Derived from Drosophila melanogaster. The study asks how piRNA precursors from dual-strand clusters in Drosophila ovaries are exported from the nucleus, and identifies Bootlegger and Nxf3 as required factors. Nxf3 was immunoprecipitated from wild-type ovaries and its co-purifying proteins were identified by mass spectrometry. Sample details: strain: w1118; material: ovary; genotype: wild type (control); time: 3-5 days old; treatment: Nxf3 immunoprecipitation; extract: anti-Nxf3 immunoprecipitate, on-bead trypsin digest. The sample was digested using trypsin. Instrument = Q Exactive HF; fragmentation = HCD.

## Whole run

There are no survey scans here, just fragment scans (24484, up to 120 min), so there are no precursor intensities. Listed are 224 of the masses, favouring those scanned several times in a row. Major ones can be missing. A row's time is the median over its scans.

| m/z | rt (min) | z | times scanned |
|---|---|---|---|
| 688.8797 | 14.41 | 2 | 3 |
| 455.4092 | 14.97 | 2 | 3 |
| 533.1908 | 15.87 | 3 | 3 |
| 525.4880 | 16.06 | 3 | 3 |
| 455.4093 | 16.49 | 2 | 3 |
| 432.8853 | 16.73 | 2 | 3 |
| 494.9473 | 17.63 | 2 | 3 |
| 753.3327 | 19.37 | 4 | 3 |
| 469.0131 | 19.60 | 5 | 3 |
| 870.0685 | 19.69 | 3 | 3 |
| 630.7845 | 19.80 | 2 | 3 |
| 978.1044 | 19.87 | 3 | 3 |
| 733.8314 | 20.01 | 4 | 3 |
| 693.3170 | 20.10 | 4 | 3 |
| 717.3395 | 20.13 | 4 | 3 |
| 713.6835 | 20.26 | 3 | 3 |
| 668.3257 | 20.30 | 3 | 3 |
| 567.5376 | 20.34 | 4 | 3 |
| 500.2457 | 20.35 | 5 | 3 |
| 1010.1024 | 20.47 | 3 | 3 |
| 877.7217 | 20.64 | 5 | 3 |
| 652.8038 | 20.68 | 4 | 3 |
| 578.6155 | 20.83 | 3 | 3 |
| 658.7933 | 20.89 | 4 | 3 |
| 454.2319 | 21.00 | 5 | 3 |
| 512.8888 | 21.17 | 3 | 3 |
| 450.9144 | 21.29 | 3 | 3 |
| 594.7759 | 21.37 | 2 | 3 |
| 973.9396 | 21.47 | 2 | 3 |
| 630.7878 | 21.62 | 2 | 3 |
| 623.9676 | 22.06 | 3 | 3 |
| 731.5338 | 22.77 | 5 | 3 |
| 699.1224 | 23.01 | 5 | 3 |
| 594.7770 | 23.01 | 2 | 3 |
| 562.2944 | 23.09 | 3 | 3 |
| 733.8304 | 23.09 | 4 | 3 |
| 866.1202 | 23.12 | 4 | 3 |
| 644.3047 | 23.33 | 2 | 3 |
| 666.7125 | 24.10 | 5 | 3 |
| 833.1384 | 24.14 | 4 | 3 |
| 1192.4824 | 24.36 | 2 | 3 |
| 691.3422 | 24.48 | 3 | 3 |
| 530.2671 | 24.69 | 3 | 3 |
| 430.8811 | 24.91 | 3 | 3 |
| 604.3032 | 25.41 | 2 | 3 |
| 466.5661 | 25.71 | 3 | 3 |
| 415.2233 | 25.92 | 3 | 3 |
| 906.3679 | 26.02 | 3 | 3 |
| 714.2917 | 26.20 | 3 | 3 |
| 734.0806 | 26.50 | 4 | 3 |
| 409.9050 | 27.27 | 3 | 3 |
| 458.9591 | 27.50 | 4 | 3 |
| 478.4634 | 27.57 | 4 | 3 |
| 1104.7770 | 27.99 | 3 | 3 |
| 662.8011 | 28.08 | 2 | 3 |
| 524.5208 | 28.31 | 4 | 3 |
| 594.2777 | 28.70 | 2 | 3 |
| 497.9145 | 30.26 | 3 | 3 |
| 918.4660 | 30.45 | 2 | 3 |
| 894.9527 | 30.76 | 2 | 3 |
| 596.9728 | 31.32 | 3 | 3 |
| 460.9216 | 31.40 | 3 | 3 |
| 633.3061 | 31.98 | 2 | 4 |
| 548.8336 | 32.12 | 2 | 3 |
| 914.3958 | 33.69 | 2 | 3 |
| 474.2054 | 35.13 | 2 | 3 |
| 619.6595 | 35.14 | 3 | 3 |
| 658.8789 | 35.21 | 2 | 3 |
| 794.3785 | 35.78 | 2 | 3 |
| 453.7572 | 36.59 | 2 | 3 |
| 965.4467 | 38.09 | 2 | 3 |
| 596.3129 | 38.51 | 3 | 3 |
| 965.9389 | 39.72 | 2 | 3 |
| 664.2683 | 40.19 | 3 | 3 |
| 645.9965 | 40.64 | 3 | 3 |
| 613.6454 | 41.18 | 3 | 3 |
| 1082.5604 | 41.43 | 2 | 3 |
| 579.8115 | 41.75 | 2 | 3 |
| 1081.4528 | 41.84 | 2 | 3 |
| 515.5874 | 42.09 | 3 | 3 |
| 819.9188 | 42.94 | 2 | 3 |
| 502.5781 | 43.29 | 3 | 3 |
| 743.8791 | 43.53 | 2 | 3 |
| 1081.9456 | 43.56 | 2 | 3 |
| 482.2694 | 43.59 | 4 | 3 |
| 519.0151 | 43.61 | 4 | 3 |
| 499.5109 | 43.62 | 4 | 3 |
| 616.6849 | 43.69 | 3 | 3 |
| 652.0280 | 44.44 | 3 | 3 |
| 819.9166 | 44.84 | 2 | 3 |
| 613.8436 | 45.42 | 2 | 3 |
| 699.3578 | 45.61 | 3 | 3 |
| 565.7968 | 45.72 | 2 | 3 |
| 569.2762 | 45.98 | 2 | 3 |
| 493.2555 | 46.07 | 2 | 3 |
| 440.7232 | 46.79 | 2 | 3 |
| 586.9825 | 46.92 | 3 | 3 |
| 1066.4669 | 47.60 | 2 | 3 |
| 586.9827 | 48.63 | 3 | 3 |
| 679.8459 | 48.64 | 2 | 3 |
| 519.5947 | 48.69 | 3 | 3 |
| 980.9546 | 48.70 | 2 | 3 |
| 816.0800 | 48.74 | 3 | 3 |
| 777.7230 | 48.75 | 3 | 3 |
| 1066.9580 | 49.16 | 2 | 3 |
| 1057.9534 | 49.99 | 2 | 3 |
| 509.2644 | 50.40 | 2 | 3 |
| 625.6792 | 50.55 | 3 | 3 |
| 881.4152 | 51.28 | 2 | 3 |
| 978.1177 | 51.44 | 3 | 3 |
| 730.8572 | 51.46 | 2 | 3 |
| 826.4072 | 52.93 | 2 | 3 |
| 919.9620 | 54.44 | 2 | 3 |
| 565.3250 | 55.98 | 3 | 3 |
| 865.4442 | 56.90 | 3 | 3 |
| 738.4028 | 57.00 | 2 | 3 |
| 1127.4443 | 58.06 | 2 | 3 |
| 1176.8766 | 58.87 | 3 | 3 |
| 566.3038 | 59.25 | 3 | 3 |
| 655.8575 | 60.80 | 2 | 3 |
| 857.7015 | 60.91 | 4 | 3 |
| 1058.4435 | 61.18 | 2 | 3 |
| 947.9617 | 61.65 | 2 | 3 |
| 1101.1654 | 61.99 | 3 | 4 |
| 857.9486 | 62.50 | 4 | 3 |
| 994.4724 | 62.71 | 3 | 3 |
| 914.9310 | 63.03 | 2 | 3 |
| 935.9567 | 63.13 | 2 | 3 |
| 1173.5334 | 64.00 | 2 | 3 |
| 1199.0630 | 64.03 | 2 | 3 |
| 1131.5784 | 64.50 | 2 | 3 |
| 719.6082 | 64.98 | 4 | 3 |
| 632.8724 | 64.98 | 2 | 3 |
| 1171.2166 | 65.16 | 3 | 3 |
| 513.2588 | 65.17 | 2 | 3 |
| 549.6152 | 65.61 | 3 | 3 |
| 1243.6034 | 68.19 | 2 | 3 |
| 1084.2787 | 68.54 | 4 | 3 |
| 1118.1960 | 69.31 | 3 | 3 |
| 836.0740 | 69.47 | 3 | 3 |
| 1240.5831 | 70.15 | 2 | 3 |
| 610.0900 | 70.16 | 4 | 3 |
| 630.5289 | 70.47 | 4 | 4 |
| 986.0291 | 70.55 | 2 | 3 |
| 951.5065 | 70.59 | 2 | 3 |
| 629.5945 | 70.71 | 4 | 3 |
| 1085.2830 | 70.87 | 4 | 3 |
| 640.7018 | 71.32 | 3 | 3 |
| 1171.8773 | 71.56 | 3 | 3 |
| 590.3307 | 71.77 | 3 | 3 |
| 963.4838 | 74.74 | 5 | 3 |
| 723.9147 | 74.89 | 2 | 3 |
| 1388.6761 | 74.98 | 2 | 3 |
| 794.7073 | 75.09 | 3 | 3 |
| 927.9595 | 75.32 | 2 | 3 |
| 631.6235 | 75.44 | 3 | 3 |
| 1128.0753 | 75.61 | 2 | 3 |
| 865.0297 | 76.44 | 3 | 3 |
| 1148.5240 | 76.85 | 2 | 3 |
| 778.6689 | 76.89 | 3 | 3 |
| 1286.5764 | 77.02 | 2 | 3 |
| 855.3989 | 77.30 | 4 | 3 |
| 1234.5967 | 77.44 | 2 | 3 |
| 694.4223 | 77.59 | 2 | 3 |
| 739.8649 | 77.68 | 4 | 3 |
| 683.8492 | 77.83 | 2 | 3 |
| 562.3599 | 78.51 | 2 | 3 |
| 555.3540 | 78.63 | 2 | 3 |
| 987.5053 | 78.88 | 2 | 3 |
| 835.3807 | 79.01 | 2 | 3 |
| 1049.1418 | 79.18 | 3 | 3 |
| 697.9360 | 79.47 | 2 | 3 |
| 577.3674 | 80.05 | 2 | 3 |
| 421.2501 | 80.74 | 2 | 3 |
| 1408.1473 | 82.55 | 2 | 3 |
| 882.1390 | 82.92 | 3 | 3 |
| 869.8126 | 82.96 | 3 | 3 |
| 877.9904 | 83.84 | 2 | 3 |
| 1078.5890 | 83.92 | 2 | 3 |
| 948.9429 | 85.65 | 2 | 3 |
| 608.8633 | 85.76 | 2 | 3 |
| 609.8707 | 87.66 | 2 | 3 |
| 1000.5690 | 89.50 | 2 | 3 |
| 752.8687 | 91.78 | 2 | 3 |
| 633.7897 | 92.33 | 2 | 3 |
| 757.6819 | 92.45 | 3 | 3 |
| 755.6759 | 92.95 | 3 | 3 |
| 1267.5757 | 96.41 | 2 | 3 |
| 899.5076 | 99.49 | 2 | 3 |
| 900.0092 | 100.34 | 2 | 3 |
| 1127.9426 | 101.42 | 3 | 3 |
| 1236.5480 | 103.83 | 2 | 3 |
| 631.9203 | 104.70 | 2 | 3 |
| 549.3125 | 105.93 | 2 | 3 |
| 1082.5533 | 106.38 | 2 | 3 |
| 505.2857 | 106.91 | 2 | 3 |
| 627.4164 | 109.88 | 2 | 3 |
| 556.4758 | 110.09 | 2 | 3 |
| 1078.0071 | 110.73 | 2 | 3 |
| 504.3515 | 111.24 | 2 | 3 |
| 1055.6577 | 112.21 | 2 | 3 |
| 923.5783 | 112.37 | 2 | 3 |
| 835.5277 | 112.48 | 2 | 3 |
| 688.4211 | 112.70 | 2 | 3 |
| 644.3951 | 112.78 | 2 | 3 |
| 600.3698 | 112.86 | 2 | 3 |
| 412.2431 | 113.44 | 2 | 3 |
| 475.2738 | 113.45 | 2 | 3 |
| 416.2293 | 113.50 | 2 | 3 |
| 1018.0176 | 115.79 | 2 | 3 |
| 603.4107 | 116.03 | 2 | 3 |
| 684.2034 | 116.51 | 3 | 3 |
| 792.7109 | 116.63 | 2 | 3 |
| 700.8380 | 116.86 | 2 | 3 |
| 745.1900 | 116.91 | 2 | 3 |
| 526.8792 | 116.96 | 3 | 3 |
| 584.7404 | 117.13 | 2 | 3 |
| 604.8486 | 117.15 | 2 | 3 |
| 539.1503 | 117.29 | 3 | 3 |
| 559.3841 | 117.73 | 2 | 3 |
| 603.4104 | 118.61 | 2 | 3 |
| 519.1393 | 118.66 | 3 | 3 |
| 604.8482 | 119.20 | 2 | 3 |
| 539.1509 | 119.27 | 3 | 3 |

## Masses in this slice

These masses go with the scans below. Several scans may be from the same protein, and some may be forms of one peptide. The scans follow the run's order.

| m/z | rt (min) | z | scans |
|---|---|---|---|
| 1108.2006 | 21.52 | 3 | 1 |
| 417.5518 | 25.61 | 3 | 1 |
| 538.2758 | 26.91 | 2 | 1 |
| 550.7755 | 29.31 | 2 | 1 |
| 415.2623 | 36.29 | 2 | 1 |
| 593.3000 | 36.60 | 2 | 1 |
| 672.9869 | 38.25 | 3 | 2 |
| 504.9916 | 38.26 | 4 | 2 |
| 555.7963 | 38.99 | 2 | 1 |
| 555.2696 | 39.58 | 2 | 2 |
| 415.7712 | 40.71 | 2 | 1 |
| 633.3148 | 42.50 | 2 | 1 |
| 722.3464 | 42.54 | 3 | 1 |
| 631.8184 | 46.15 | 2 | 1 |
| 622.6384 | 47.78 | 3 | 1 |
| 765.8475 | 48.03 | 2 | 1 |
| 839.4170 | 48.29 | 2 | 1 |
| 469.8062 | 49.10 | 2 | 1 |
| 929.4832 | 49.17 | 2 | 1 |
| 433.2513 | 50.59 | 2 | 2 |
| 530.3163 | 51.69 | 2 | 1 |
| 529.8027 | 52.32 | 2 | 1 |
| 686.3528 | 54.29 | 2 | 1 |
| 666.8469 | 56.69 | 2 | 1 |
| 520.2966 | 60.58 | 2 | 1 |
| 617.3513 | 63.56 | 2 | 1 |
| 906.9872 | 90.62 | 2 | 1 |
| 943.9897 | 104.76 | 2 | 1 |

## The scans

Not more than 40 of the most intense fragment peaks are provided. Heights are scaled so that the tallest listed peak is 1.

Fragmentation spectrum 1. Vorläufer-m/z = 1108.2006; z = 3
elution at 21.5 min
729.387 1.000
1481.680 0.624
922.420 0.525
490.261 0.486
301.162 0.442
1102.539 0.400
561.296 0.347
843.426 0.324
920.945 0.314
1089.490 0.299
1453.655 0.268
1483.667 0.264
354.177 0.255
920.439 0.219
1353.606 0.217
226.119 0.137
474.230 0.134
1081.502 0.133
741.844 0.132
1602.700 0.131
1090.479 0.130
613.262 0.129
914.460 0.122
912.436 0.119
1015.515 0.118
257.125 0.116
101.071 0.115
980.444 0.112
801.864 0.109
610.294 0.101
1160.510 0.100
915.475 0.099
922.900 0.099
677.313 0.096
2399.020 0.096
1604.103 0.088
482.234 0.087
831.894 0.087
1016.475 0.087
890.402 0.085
Likeliest peptide: SGRPPPGEMATGSQQPQQQQQSTANPAASQQK selected as M+2
Assignment confidence: 85%
Competing matches: anything else, 15%
From: E3 ubiquitin-protein ligase Kcmf1 (Kcmf1, Q95RX5)
Matched peaks:
490.261 y4
561.296 y5
729.387 y7
843.426 y8
914.460 y9
1015.515 y10
1102.539 y11
920.439 y17++
301.162 b3
980.444 b10
1081.502 b11
1353.606 b14
677.313 b14++
1481.680 b15
1453.655 y28-NH3++
226.119 int QP
257.125 int QQ
354.177 int QQP
482.234 int QQPQ
610.294 int PQQQQ
101.071 imm Q
920.945 y17++ iso1

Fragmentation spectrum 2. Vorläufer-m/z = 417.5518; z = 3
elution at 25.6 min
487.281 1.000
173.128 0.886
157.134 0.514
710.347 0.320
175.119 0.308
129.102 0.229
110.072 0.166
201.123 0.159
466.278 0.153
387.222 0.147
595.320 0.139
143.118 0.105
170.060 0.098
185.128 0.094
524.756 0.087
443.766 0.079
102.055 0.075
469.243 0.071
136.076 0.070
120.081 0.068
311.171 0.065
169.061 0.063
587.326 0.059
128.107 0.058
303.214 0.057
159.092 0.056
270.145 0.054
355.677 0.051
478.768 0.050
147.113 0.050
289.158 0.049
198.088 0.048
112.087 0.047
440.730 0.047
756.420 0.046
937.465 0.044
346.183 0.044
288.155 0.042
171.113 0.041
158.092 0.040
Likeliest peptide: AIEGGLDEYKR
Assignment confidence: 99%
From: ATP-binding cassette sub-family F member 3 (Dmel\CG9330, Q9VW13)
Matched peaks:
175.119 y1
303.214 y2
466.278 y3
595.320 y4
710.347 y5
355.677 y5++
440.730 y7++
937.465 y8
469.243 y8++
185.128 b2
158.092 y1-NH3
289.158 y4-H2O++
524.756 y9-H2O++
157.134 a2
102.055 imm E
112.087 imm R-NH3
136.076 imm Y

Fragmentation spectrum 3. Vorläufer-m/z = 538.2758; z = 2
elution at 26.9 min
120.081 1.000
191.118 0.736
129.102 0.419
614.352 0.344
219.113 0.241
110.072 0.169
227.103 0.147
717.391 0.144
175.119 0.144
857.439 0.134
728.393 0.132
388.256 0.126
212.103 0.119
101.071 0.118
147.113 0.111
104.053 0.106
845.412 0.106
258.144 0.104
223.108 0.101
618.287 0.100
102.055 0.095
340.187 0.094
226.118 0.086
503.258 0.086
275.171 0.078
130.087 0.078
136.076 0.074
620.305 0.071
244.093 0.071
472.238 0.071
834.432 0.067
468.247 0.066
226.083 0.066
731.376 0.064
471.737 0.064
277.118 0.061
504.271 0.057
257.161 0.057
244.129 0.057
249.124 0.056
Likeliest peptide: AFENPELQK
Assignment confidence: 99%
From: Tyrosine--tRNA ligase (TyrRS, Q9VV60)
Matched peaks:
147.113 y1
275.171 y2
388.256 y3
614.352 y5
728.393 y6
857.439 y7
219.113 b2
129.102 y1-H2O
130.087 y1-NH3
257.161 y2-H2O
258.144 y2-NH3
191.118 a2
212.103 int NP
226.083 int EN-H2O
227.103 int PE
244.093 int EN
249.124 int FE-CO
277.118 int FE
340.187 int PEL
468.247 int PELQ
101.071 imm Q
102.055 imm E
120.081 imm F

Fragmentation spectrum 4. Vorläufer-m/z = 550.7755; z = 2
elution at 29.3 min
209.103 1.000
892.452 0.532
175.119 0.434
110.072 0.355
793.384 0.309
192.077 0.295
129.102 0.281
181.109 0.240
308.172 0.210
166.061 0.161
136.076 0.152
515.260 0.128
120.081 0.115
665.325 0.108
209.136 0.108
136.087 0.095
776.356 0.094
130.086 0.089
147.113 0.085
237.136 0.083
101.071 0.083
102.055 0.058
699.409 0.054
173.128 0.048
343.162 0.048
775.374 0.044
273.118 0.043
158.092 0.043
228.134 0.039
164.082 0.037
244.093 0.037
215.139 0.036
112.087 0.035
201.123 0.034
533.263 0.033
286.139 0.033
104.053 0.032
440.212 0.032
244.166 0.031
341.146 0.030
Likeliest peptide: AHVQDFIDR
Assignment confidence: 90%
From: ATP-binding cassette sub-family F member 3 (Dmel\CG9330, Q9VW13)
Matched peaks:
175.119 y1
665.325 y5
793.384 y6
892.452 y7
515.260 y8++
209.103 b2
308.172 b3
158.092 y1-NH3
273.118 y2-NH3
775.374 y6-H2O
776.356 y6-NH3
181.109 a2
228.134 int VQ
237.136 int HV
244.093 int QD
343.162 int VQD
101.071 imm Q
110.072 imm H
112.087 imm R-NH3
120.081 imm F

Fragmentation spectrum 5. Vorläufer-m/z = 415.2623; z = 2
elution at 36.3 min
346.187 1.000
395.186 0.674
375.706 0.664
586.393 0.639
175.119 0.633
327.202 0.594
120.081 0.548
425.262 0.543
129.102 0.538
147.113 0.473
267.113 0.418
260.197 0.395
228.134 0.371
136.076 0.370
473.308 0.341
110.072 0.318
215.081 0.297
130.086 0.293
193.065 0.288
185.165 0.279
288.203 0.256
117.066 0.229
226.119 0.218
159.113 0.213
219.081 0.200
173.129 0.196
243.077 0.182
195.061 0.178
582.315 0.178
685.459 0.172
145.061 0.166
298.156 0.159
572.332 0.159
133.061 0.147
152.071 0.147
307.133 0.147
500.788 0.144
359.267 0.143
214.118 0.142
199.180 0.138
Likeliest peptide: GSVINVLK
Assignment confidence: 99%
From: RE26342p (CG5958, Q8SYZ8)
Matched peaks:
147.113 y1
260.197 y2
359.267 y3
473.308 y4
586.393 y5
685.459 y6
145.061 b2
129.102 y1-H2O
130.086 y1-NH3
226.119 b3-H2O
117.066 a2
327.202 int VIN

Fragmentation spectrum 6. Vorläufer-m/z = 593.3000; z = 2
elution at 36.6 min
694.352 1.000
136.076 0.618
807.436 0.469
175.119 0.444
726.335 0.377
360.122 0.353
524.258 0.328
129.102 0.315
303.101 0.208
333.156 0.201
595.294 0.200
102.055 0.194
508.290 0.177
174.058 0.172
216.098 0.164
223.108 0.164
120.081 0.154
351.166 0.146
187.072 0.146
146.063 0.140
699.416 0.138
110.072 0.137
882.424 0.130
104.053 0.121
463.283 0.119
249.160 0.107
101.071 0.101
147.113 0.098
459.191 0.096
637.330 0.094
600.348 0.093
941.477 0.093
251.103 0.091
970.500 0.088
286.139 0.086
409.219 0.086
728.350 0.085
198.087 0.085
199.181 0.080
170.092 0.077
Likeliest peptide: AGSYIGEVAYR
Assignment confidence: 99%
From: Electrogenic aspartate/glutamate antiporter Aralar, mitochondrial (Aralar, Q9VA73)
Matched peaks:
175.119 y1
409.219 y3
508.290 y4
637.330 y5
694.352 y6
807.436 y7
970.500 y8
216.098 b3
198.087 b3-H2O
101.071 a2
187.072 int GE
223.108 int SY-CO
251.103 int SY
286.139 int GEV
102.055 imm E
136.076 imm Y

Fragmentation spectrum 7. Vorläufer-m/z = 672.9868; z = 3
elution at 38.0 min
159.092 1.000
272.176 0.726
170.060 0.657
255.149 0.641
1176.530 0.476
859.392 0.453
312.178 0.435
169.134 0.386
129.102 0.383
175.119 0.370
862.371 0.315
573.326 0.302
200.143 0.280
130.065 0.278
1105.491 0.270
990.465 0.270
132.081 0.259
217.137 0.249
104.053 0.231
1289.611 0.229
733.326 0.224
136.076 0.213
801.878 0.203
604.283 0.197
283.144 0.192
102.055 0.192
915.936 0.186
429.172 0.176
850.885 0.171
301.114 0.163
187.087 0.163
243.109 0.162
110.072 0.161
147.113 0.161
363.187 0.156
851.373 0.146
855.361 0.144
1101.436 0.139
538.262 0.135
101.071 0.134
Likeliest peptide: WLDANQLADKEEYEHR
Assignment confidence: 99%
From: Heat shock 70 kDa protein cognate 4 (Hsc70-4, P11147)
Matched peaks:
175.119 y1
312.178 y2
604.283 y4
733.326 y5
862.371 y6
990.465 y7
1105.491 y8
1176.530 y9
1289.611 y10
801.878 y13++
859.392 y14++
915.936 y15++
850.885 y14-NH3++
272.176 a2
243.109 int NQ
301.114 int DAN
429.172 int DANQ
101.071 imm Q
102.055 imm E
110.072 imm H
136.076 imm Y
159.092 imm W

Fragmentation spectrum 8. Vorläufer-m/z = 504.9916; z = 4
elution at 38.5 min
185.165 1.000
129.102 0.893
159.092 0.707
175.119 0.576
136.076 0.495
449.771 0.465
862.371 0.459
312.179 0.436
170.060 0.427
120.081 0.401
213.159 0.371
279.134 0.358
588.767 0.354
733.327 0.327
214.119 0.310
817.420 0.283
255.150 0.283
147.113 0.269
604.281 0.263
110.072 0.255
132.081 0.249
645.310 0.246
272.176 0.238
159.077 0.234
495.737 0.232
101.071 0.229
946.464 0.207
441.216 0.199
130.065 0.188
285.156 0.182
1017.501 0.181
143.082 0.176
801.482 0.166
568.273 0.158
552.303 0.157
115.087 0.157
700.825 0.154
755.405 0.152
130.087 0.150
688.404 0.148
The same neutral mass as scan 7, at another charge. Shared peaks include scan 7's y1, y2, y4, y5 and y6.
Likeliest peptide: WLDANQLADKEEYEHR
Assignment confidence: 99%
From: Heat shock 70 kDa protein cognate 4 (Hsc70-4, P11147)
Matched peaks:
175.119 y1
312.179 y2
441.216 y3
604.281 y4
733.327 y5
862.371 y6
495.737 y7++
588.767 y9++
645.310 y10++
700.825 y11-NH3++
272.176 a2
101.071 imm Q
110.072 imm H
136.076 imm Y
159.092 imm W

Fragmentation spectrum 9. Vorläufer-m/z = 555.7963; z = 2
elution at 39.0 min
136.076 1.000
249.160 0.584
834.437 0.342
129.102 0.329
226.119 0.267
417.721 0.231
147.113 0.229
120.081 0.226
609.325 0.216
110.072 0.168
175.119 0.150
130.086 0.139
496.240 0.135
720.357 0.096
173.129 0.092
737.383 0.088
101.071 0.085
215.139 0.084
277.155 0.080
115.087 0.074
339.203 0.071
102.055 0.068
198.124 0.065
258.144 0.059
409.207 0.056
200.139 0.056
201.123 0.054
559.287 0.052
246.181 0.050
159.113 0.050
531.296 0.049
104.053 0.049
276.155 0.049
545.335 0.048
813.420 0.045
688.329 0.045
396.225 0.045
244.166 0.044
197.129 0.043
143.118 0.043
Likeliest peptide: YLPQLGYEK
Assignment confidence: 99%
From: Tyrosine--tRNA ligase (TyrRS, Q9VV60)
Matched peaks:
147.113 y1
276.155 y2
496.240 y4
609.325 y5
737.383 y6
834.437 y7
417.721 y7++
277.155 b2
129.102 y1-H2O
130.086 y1-NH3
258.144 y2-H2O
720.357 y6-NH3
409.207 y7-NH3++
249.160 a2
198.124 int PQ-CO
226.119 int PQ
339.203 int LPQ
396.225 int PQLG
559.287 int PQLGY
688.329 int PQLGYE
101.071 imm Q
102.055 imm E
136.076 imm Y

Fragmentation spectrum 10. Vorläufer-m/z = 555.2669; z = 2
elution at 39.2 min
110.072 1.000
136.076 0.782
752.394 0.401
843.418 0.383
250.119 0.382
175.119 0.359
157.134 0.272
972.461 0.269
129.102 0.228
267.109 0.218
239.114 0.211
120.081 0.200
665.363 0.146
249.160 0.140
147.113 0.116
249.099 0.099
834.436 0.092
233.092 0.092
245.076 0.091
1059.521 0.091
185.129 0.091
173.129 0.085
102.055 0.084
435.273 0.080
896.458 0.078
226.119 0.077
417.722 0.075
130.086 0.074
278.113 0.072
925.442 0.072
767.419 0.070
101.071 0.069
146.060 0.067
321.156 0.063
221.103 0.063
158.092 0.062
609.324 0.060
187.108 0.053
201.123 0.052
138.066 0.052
Likeliest peptide: HEGFMGLYR
Assignment confidence: 90%
From: Electrogenic aspartate/glutamate antiporter Aralar, mitochondrial (Aralar, Q9VA73)
Matched peaks:
175.119 y1
843.418 y7
972.461 y8
267.109 b2
158.092 y1-NH3
321.156 y2-NH3
249.099 b2-H2O
239.114 a2
102.055 imm E
110.072 imm H
120.081 imm F
136.076 imm Y

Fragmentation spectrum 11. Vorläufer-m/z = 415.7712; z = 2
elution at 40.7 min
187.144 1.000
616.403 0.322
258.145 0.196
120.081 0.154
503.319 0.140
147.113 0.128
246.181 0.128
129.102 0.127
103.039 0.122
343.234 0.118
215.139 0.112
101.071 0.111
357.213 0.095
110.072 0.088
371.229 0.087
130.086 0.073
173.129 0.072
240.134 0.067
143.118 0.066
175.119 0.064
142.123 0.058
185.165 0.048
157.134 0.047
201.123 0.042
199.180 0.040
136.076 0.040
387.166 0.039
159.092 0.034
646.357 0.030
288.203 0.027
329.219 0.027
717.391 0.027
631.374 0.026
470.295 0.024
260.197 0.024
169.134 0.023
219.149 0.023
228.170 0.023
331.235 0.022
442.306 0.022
Likeliest peptide: TIISGLVK
Assignment confidence: 90%
Competing matches: TILEKVK, 5%
More than one peptide fits the precursor and some of the fragments.
From: Tyrosine--tRNA ligase (TyrRS, Q9VV60)
Matched peaks (best match):
147.113 y1
246.181 y2
503.319 y5
616.403 y6
215.139 b2
129.102 y1-H2O
130.086 y1-NH3
228.170 y2-H2O
187.144 a2
173.129 int IS-CO
201.123 int IS
240.134 int ISG-H2O
258.145 int ISG
357.213 int SGLV
371.229 int IISG

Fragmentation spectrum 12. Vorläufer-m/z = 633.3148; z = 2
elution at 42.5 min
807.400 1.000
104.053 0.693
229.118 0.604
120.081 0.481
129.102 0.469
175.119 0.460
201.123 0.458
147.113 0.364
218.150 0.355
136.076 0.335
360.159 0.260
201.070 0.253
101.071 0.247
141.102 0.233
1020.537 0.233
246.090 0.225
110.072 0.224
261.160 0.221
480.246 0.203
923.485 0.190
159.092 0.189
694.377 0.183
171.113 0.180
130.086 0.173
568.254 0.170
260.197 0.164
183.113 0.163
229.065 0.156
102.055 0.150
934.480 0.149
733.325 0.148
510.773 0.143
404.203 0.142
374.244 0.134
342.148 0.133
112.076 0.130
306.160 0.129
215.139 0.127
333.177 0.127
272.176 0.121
Likeliest peptide: MNPTQTIFDAK
Assignment confidence: 99%
From: Heat shock 70 kDa protein cognate 4 (Hsc70-4, P11147)
Matched peaks:
147.113 y1
218.150 y2
333.177 y3
480.246 y4
694.377 y6
923.485 y8
1020.537 y9
510.773 y9++
246.090 b2
129.102 y1-H2O
130.086 y1-NH3
201.123 y2-NH3
229.065 b2-NH3
101.071 imm Q
104.053 imm M
120.081 imm F

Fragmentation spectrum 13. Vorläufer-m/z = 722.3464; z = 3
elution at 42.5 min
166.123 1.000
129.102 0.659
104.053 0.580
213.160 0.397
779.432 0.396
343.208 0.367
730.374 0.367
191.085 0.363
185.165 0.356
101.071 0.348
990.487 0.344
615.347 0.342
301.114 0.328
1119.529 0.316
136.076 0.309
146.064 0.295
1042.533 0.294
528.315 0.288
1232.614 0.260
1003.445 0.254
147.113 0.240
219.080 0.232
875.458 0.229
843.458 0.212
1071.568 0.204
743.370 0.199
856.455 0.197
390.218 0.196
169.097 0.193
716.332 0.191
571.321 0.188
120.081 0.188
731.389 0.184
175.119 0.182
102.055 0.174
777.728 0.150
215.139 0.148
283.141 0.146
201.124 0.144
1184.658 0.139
Likeliest peptide: MSSSEEDSKIDLLDSPANVK
Assignment confidence: 90%
From: Tyrosine--tRNA ligase (TyrRS, Q9VV60)
Matched peaks:
147.113 y1
528.315 y5
615.347 y6
730.374 y7
843.458 y8
1071.568 y10
1184.658 y11
219.080 b2
129.102 y1-H2O
191.085 a2
283.141 int PAN
102.055 imm E
104.053 imm M

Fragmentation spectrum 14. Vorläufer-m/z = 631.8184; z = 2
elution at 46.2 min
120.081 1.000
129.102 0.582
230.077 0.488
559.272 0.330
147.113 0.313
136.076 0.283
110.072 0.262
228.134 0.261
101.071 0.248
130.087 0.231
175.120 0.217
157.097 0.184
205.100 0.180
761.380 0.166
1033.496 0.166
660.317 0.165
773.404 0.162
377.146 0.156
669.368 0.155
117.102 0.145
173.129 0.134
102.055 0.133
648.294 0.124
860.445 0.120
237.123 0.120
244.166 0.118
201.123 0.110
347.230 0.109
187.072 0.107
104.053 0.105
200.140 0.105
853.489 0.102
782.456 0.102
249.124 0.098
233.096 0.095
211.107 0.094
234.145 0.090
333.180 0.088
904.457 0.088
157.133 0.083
Likeliest peptide: DNFLLTPEGEK
Assignment confidence: 99%
From: Tyrosine--tRNA ligase (TyrRS, Q9VV60)
Matched peaks:
147.113 y1
333.180 y3
559.272 y5
660.317 y6
773.404 y7
230.077 b2
377.146 b3
129.102 y1-H2O
130.087 y1-NH3
102.055 imm E
120.081 imm F

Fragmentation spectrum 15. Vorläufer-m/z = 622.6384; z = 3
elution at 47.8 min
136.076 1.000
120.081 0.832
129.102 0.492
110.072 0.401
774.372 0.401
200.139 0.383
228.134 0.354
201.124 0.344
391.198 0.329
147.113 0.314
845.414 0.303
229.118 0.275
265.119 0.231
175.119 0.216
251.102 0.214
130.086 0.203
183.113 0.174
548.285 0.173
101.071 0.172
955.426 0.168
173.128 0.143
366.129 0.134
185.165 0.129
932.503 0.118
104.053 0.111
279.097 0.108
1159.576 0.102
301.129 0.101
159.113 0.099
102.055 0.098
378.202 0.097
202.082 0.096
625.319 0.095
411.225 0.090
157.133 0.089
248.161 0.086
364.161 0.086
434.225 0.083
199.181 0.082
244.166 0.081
Likeliest peptide: IDYSDLSNIAPEHYTK
Assignment confidence: 99%
From: Electrogenic aspartate/glutamate antiporter Aralar, mitochondrial (Aralar, Q9VA73)
Matched peaks:
147.113 y1
248.161 y2
411.225 y3
548.285 y4
774.372 y6
845.414 y7
1159.576 y10
229.118 b2
129.102 y1-H2O
130.086 y1-NH3
201.124 a2
200.139 int NI-CO
202.082 int SN
228.134 int NI
251.102 int YS
265.119 int YT
279.097 int DY
301.129 int HY
364.161 int PEH
366.129 int DYS
102.055 imm E
110.072 imm H
136.076 imm Y

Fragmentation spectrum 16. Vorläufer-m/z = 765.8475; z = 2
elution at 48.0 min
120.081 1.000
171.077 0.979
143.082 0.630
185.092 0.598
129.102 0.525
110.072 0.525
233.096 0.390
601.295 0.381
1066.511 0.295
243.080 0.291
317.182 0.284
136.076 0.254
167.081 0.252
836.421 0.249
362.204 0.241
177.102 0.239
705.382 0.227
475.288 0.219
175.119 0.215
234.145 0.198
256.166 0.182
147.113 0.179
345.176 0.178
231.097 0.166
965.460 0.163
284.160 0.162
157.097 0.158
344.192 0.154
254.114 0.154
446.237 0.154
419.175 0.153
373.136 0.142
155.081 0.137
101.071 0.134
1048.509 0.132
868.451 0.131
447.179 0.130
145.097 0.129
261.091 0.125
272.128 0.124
Likeliest peptide: EMGFTEMTEIQSK
Assignment confidence: 99%
From: Probable ATP-dependent RNA helicase pitchoune (pit, Q9VD51)
Matched peaks:
147.113 y1
234.145 y2
362.204 y3
475.288 y4
705.382 y6
836.421 y7
965.460 y8
1066.511 y9
261.091 b2
129.102 y1-H2O
344.192 y3-H2O
345.176 y3-NH3
243.080 b2-H2O
233.096 a2
101.071 imm Q
120.081 imm F

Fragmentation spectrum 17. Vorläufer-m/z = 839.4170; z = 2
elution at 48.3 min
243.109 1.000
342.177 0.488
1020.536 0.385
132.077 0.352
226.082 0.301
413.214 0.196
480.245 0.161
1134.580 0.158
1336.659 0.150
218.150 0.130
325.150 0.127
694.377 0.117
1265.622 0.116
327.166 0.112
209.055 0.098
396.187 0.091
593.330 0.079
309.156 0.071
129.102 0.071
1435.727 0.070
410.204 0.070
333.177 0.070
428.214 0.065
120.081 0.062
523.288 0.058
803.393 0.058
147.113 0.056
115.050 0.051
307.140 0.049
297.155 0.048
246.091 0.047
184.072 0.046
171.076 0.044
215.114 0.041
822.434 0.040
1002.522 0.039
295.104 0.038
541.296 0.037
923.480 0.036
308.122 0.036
Compared with scan 12, this peptide measures about 412.20 Da heavier. Shared peaks include scan 12's y1, y2, y3, y4, y6, y8 and y9.
Likeliest peptide: NQVAMNPTQTIFDAK
Assignment confidence: 99%
From: Heat shock 70 kDa protein cognate 4 (Hsc70-4, P11147)
Matched peaks:
147.113 y1
218.150 y2
333.177 y3
480.245 y4
593.330 y5
694.377 y6
822.434 y7
923.480 y8
1020.536 y9
1134.580 y10
1265.622 y11
1336.659 y12
1435.727 y13
243.109 b2
342.177 b3
413.214 b4
129.102 y1-H2O
1002.522 y9-H2O
226.082 b2-NH3
325.150 b3-NH3
396.187 b4-NH3
215.114 a2
246.091 int MN
309.156 int PTQ-H2O
327.166 int PTQ
428.214 int PTQT
541.296 int PTQTI
120.081 imm F

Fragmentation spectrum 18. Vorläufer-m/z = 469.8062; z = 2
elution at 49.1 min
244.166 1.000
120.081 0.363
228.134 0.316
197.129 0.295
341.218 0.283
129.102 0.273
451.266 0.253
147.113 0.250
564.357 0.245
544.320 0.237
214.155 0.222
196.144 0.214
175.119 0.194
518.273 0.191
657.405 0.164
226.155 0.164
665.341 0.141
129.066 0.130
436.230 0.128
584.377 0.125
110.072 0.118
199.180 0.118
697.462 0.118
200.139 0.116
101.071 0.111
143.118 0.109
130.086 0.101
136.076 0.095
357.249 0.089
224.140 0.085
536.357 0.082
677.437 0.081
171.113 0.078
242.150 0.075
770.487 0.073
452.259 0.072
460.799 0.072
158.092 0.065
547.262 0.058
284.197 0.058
Likeliest peptide: QIINLLPK
Assignment confidence: 98%
From: Probable ATP-dependent RNA helicase pitchoune (pit, Q9VD51) (or a close relative)
Matched peaks:
147.113 y1
244.166 y2
357.249 y3
584.377 y5
697.462 y6
242.150 b2
129.102 y1-H2O
130.086 y1-NH3
226.155 y2-H2O
224.140 b2-H2O
451.266 b4-H2O
677.437 b6-H2O
101.071 a1
214.155 a2
460.799 precursor-H2O++
200.139 int IN-CO
228.134 int IN
341.218 int IIN

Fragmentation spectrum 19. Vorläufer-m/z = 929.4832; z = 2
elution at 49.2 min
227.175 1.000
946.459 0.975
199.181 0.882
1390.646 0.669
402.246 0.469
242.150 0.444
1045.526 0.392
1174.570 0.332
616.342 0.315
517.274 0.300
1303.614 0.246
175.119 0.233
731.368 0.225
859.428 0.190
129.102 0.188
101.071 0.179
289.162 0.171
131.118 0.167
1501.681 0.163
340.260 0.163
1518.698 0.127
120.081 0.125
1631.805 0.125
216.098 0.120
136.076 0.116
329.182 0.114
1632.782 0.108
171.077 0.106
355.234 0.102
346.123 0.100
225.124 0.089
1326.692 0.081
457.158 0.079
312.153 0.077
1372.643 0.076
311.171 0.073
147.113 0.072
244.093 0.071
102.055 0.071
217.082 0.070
Likeliest peptide: LILQSEEVSQDVDLNR
Assignment confidence: 99%
From: GH08677p (nmd, Q9VL02)
Matched peaks:
175.119 y1
289.162 y2
402.246 y3
517.274 y4
616.342 y5
731.368 y6
859.428 y7
946.459 y8
1045.526 y9
1174.570 y10
1303.614 y11
1390.646 y12
1518.698 y13
227.175 b2
340.260 b3
1372.643 y12-H2O
1501.681 y13-NH3
199.181 a2
216.098 int QS
217.082 int SE
242.150 int LQ
244.093 int QD
311.171 int LQS-H2O
329.182 int LQS
346.123 int SEE
355.234 int ILQ
101.071 imm Q
102.055 imm E

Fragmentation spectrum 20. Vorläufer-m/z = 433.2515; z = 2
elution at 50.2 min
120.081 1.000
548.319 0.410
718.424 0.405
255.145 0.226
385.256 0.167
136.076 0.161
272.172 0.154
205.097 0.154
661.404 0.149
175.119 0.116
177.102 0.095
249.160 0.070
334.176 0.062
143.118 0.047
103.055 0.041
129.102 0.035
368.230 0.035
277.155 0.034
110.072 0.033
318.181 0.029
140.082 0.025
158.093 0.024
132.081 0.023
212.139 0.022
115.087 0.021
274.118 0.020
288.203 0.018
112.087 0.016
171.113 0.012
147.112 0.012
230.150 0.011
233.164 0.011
Likeliest peptide: FGLYLPR
Assignment confidence: 99%
From: Electrogenic aspartate/glutamate antiporter Aralar, mitochondrial (Aralar, Q9VA73)
Matched peaks:
175.119 y1
272.172 y2
385.256 y3
548.319 y4
661.404 y5
718.424 y6
205.097 b2
318.181 b3
158.093 y1-NH3
255.145 y2-NH3
368.230 y3-NH3
177.102 a2
143.118 int GL-CO
171.113 int GL
249.160 int LY-CO
277.155 int LY
334.176 int GLY
112.087 imm R-NH3
120.081 imm F
136.076 imm Y

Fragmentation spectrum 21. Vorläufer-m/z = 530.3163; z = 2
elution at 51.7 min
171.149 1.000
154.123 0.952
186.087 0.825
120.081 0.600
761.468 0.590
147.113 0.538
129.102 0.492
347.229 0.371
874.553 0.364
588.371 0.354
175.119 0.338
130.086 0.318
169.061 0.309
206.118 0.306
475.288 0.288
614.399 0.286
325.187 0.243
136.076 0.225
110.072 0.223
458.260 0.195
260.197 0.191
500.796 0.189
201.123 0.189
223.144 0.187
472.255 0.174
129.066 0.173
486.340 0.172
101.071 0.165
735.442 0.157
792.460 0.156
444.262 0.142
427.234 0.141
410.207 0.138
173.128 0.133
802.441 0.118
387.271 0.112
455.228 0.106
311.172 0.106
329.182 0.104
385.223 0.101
Likeliest peptide: GQIFQVLVR
Assignment confidence: 90%
From: GH08677p (nmd, Q9VL02)
Matched peaks:
175.119 y1
387.271 y3
486.340 y4
614.399 y5
761.468 y6
874.553 y7
186.087 b2
169.061 b2-NH3
101.071 imm Q
120.081 imm F

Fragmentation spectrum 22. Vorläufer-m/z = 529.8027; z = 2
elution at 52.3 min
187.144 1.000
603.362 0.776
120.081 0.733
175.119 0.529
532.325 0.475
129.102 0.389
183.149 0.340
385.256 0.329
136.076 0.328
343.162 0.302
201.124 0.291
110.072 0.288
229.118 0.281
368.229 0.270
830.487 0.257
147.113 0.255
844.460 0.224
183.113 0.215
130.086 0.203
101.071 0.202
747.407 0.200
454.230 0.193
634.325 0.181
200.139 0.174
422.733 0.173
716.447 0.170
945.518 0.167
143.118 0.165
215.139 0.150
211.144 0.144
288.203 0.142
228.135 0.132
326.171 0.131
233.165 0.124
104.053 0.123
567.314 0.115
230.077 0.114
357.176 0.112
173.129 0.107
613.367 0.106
Likeliest peptide: TLPLDQLMK
Assignment confidence: 99%
From: Secretory 24AB, isoform A (Sec24AB, A1Z813)
Matched peaks:
147.113 y1
634.325 y5
747.407 y6
844.460 y7
422.733 y7++
215.139 b2
129.102 y1-H2O
130.086 y1-NH3
187.144 a2
326.171 int PLD
357.176 int LDQ
454.230 int PLDQ
567.314 int PLDQL
101.071 imm Q
104.053 imm M

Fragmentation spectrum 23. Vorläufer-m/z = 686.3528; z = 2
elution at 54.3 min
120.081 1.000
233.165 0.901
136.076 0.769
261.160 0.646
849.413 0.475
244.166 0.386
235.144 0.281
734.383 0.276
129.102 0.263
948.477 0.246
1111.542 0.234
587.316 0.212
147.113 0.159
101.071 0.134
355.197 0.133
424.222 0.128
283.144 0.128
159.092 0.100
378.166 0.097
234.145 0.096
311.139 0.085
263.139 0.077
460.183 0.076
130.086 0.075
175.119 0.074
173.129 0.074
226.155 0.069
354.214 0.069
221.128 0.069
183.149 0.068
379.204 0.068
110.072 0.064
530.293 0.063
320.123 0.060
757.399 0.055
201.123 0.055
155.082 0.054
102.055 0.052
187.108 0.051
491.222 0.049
Likeliest peptide: LFYVDFGGTQPK
Assignment confidence: 99%
From: Electrogenic aspartate/glutamate antiporter Aralar, mitochondrial (Aralar, Q9VA73)
Matched peaks:
147.113 y1
244.166 y2
530.293 y5
587.316 y6
734.383 y7
849.413 y8
948.477 y9
1111.542 y10
261.160 b2
424.222 b3
129.102 y1-H2O
130.086 y1-NH3
226.155 y2-H2O
354.214 y3-H2O
355.197 y3-NH3
233.165 a2
235.144 int YV-CO
263.139 int YV
283.144 int FY-CO
311.139 int FY
320.123 int DFG
378.166 int YVD
101.071 imm Q
120.081 imm F
136.076 imm Y

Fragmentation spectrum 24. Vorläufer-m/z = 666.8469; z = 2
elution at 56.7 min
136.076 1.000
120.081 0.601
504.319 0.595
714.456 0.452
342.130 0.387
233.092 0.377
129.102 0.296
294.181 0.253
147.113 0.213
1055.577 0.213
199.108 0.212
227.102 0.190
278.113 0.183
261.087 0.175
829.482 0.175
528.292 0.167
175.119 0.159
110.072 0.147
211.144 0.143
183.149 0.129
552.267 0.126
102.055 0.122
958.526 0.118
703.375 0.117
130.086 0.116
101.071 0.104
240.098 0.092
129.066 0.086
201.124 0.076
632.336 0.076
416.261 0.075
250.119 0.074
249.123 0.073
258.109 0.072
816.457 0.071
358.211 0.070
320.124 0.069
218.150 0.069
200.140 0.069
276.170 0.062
Likeliest peptide: YNPEDPLPIFK
Assignment confidence: 99%
From: ATP-binding cassette sub-family F member 3 (Dmel\CG9330, Q9VW13)
Matched peaks:
147.113 y1
294.181 y2
504.319 y4
714.456 y6
829.482 y7
958.526 y8
1055.577 y9
528.292 y9++
278.113 b2
129.102 y1-H2O
130.086 y1-NH3
276.170 y2-H2O
261.087 b2-NH3
250.119 a2
183.149 int PL-CO
199.108 int PE-CO
211.144 int PL
227.102 int PE
342.130 int PED
358.211 int PIF
552.267 int PEDPL
102.055 imm E
120.081 imm F
136.076 imm Y

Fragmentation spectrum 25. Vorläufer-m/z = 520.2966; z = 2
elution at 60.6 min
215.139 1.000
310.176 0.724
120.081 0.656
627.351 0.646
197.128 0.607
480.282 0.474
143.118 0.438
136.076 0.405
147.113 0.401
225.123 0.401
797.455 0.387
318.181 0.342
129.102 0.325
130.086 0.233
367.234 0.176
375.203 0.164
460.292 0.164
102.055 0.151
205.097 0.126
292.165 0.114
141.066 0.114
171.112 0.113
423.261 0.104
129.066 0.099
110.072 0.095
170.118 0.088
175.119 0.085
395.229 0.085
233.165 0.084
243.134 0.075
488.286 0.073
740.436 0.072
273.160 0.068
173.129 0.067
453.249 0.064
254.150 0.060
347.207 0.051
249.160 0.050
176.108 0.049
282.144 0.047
Likeliest peptide: ELGLFGLYK
Assignment confidence: 99%
From: Electrogenic aspartate/glutamate antiporter Aralar, mitochondrial (Aralar, Q9VA73)
Matched peaks:
147.113 y1
310.176 y2
423.261 y3
480.282 y4
627.351 y5
740.436 y6
797.455 y7
243.134 b2
129.102 y1-H2O
130.086 y1-NH3
292.165 y2-H2O
225.123 b2-H2O
282.144 b3-H2O
395.229 b4-H2O
102.055 a1
215.139 a2
143.118 int LG-CO
171.112 int LG
205.097 int FG
318.181 int GLF
375.203 int GLFG
120.081 imm F
136.076 imm Y

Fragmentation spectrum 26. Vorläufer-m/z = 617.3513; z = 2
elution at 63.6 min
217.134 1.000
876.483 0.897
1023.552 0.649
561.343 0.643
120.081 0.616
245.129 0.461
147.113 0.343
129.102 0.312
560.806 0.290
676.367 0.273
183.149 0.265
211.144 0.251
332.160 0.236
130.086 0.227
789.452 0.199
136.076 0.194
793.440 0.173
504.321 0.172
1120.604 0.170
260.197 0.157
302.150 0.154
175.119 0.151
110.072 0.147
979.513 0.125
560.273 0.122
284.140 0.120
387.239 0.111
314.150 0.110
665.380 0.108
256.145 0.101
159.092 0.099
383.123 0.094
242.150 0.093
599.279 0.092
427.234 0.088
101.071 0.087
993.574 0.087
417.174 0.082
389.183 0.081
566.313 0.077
Likeliest peptide: IPFSLDGPFIK
Assignment confidence: 99%
From: Electrogenic aspartate/glutamate antiporter Aralar, mitochondrial (Aralar, Q9VA73)
Matched peaks:
147.113 y1
260.197 y2
504.321 y4
561.343 y5
676.367 y6
789.452 y7
876.483 y8
1023.552 y9
1120.604 y10
560.806 y10++
211.144 b2
129.102 y1-H2O
130.086 y1-NH3
427.234 b4-H2O
183.149 a2
217.134 int PF-CO
245.129 int PF
302.150 int GPF
314.150 int PFS-H2O
332.160 int PFS
417.174 int DGPF
560.273 int PFSLD
120.081 imm F

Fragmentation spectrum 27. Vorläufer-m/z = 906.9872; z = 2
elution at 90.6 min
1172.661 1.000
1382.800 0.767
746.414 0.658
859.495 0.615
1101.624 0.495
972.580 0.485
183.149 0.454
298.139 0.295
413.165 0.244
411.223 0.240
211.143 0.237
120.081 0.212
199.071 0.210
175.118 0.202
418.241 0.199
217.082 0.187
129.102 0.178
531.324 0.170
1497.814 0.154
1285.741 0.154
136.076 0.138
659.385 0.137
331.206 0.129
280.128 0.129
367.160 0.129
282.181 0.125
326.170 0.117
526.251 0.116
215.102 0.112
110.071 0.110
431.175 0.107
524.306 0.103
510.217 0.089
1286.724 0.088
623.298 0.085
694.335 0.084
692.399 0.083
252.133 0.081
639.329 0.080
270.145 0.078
Likeliest peptide: ESVDPIAELLSQLSGVR
Assignment confidence: 99%
From: E3 ubiquitin-protein ligase Kcmf1 (Kcmf1, Q95RX5)
Matched peaks:
175.118 y1
331.206 y3
418.241 y4
531.324 y5
659.385 y6
746.414 y7
859.495 y8
972.580 y9
1101.624 y10
1172.661 y11
1285.741 y12
1382.800 y13
1497.814 y14
217.082 b2
431.175 b4
199.071 b2-H2O
298.139 b3-H2O
413.165 b4-H2O
510.217 b5-H2O
623.298 b6-H2O
694.335 b7-H2O
183.149 int PI-CO
211.143 int PI
215.102 int VD
282.181 int PIA
326.170 int DPI
411.223 int PIAE
524.306 int PIAEL

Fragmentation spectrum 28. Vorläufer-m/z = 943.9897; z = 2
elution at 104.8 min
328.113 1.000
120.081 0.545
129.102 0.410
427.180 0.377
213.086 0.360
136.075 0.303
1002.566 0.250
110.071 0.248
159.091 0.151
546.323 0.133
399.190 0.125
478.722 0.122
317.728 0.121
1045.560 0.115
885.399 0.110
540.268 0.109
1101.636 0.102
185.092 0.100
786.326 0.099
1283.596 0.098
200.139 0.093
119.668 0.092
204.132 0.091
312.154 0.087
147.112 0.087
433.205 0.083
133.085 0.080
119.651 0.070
Likeliest peptide: DPDVLDMVIETLTQIGK
Assignment confidence: 99%
From: RE10908p (Dmel\CG8613, Q5BIA9)
Matched peaks:
147.112 y1
204.132 y2
546.323 y5
1101.636 y10
213.086 b2
328.113 b3
427.180 b4
540.268 b5
786.326 b7
885.399 b8
129.102 y1-H2O
185.092 a2
312.154 int PDV

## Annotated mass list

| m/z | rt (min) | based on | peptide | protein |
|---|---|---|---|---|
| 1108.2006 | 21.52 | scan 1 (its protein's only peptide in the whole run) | SGRPPPGEMATGSQQPQQQQQSTANPAASQQK selected as M+2 | Kcmf1 (rests on one peptide) |
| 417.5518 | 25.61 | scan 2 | AIEGGLDEYKR | ATP-binding cassette sub-family F member 3 (Q9VW13) |
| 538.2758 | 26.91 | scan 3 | AFENPELQK | TyrRS |
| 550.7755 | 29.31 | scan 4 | AHVQDFIDR | ATP-binding cassette sub-family F member 3 (Q9VW13) |
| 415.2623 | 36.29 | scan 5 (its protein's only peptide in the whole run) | GSVINVLK | RE26342p (Q8SYZ8) (rests on one peptide) |
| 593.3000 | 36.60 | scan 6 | AGSYIGEVAYR | Aralar |
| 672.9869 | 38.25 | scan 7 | WLDANQLADKEEYEHR | Hsc70-4 |
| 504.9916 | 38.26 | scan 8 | WLDANQLADKEEYEHR | Hsc70-4 |
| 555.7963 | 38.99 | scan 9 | YLPQLGYEK | TyrRS |
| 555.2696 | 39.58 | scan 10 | HEGFMGLYR | Aralar |
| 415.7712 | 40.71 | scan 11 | TIISGLVK | TyrRS |
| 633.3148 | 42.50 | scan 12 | MNPTQTIFDAK | Hsc70-4 |
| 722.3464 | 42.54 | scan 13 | MSSSEEDSKIDLLDSPANVK | TyrRS |
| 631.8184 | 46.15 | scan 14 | DNFLLTPEGEK | TyrRS |
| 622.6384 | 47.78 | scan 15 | IDYSDLSNIAPEHYTK | Aralar |
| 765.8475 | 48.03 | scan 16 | EMGFTEMTEIQSK | pit |
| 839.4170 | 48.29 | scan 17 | NQVAMNPTQTIFDAK | Hsc70-4 |
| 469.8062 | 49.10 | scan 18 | QIINLLPK | pit (or a close relative) |
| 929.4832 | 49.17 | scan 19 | LILQSEEVSQDVDLNR | nmd |
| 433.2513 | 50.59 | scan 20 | FGLYLPR | Aralar |
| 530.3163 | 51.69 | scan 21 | GQIFQVLVR | nmd |
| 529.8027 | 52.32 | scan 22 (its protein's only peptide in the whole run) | TLPLDQLMK | Sec24AB (rests on one peptide) |
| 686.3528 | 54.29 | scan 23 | LFYVDFGGTQPK | Aralar |
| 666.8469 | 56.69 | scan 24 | YNPEDPLPIFK | ATP-binding cassette sub-family F member 3 (Q9VW13) |
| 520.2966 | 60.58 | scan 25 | ELGLFGLYK | Aralar |
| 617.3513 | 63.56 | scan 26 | IPFSLDGPFIK | Aralar |
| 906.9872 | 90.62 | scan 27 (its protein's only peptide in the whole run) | ESVDPIAELLSQLSGVR | Kcmf1 (rests on one peptide) |
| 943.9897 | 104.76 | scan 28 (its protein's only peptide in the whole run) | DPDVLDMVIETLTQIGK | RE10908p (Q5BIA9) (rests on one peptide) |

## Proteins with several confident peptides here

- Scans 1 and 27: 2 peptides of E3 ubiquitin-protein ligase Kcmf1 (Kcmf1, Q95RX5). These scans cover residues 194-210 and 547-578 of its 599 residues.
- Scans 2, 4 and 24: 3 peptides of ATP-binding cassette sub-family F member 3 (Dmel\CG9330, Q9VW13). These scans cover residues 435-443, 500-510 and 688-698 of its 708 residues.
- Scans 3, 9, 11, 13 and 14: 5 peptides of Tyrosine--tRNA ligase (TyrRS, Q9VV60). These scans cover residues 197-205, 222-241, 329-337, 400-407 and 504-514 of its 525 residues.
- Scans 6, 10, 15, 20, 23, 25 and 26: 7 peptides of Electrogenic aspartate/glutamate antiporter Aralar, mitochondrial (Aralar, Q9VA73). These scans cover residues 143-153, 300-315, 375-385, 397-405, 489-497, 619-630 and 673-679 of its 695 residues.
- Scans 7, 8, 12 and 17: 3 peptides of Heat shock 70 kDa protein cognate 4 (Hsc70-4, P11147). These scans cover residues 57-71 and 580-595 of its 651 residues.
- Scans 16 and 18: 2 peptides of Probable ATP-dependent RNA helicase pitchoune (pit, Q9VD51). These scans cover residues 204-216 and 357-364 of its 680 residues. 1 of the peptides could also come from a close relative.
- Scans 19 and 21: 2 peptides of GH08677p (nmd, Q9VL02). These scans cover residues 14-22 and 277-292 of its 369 residues.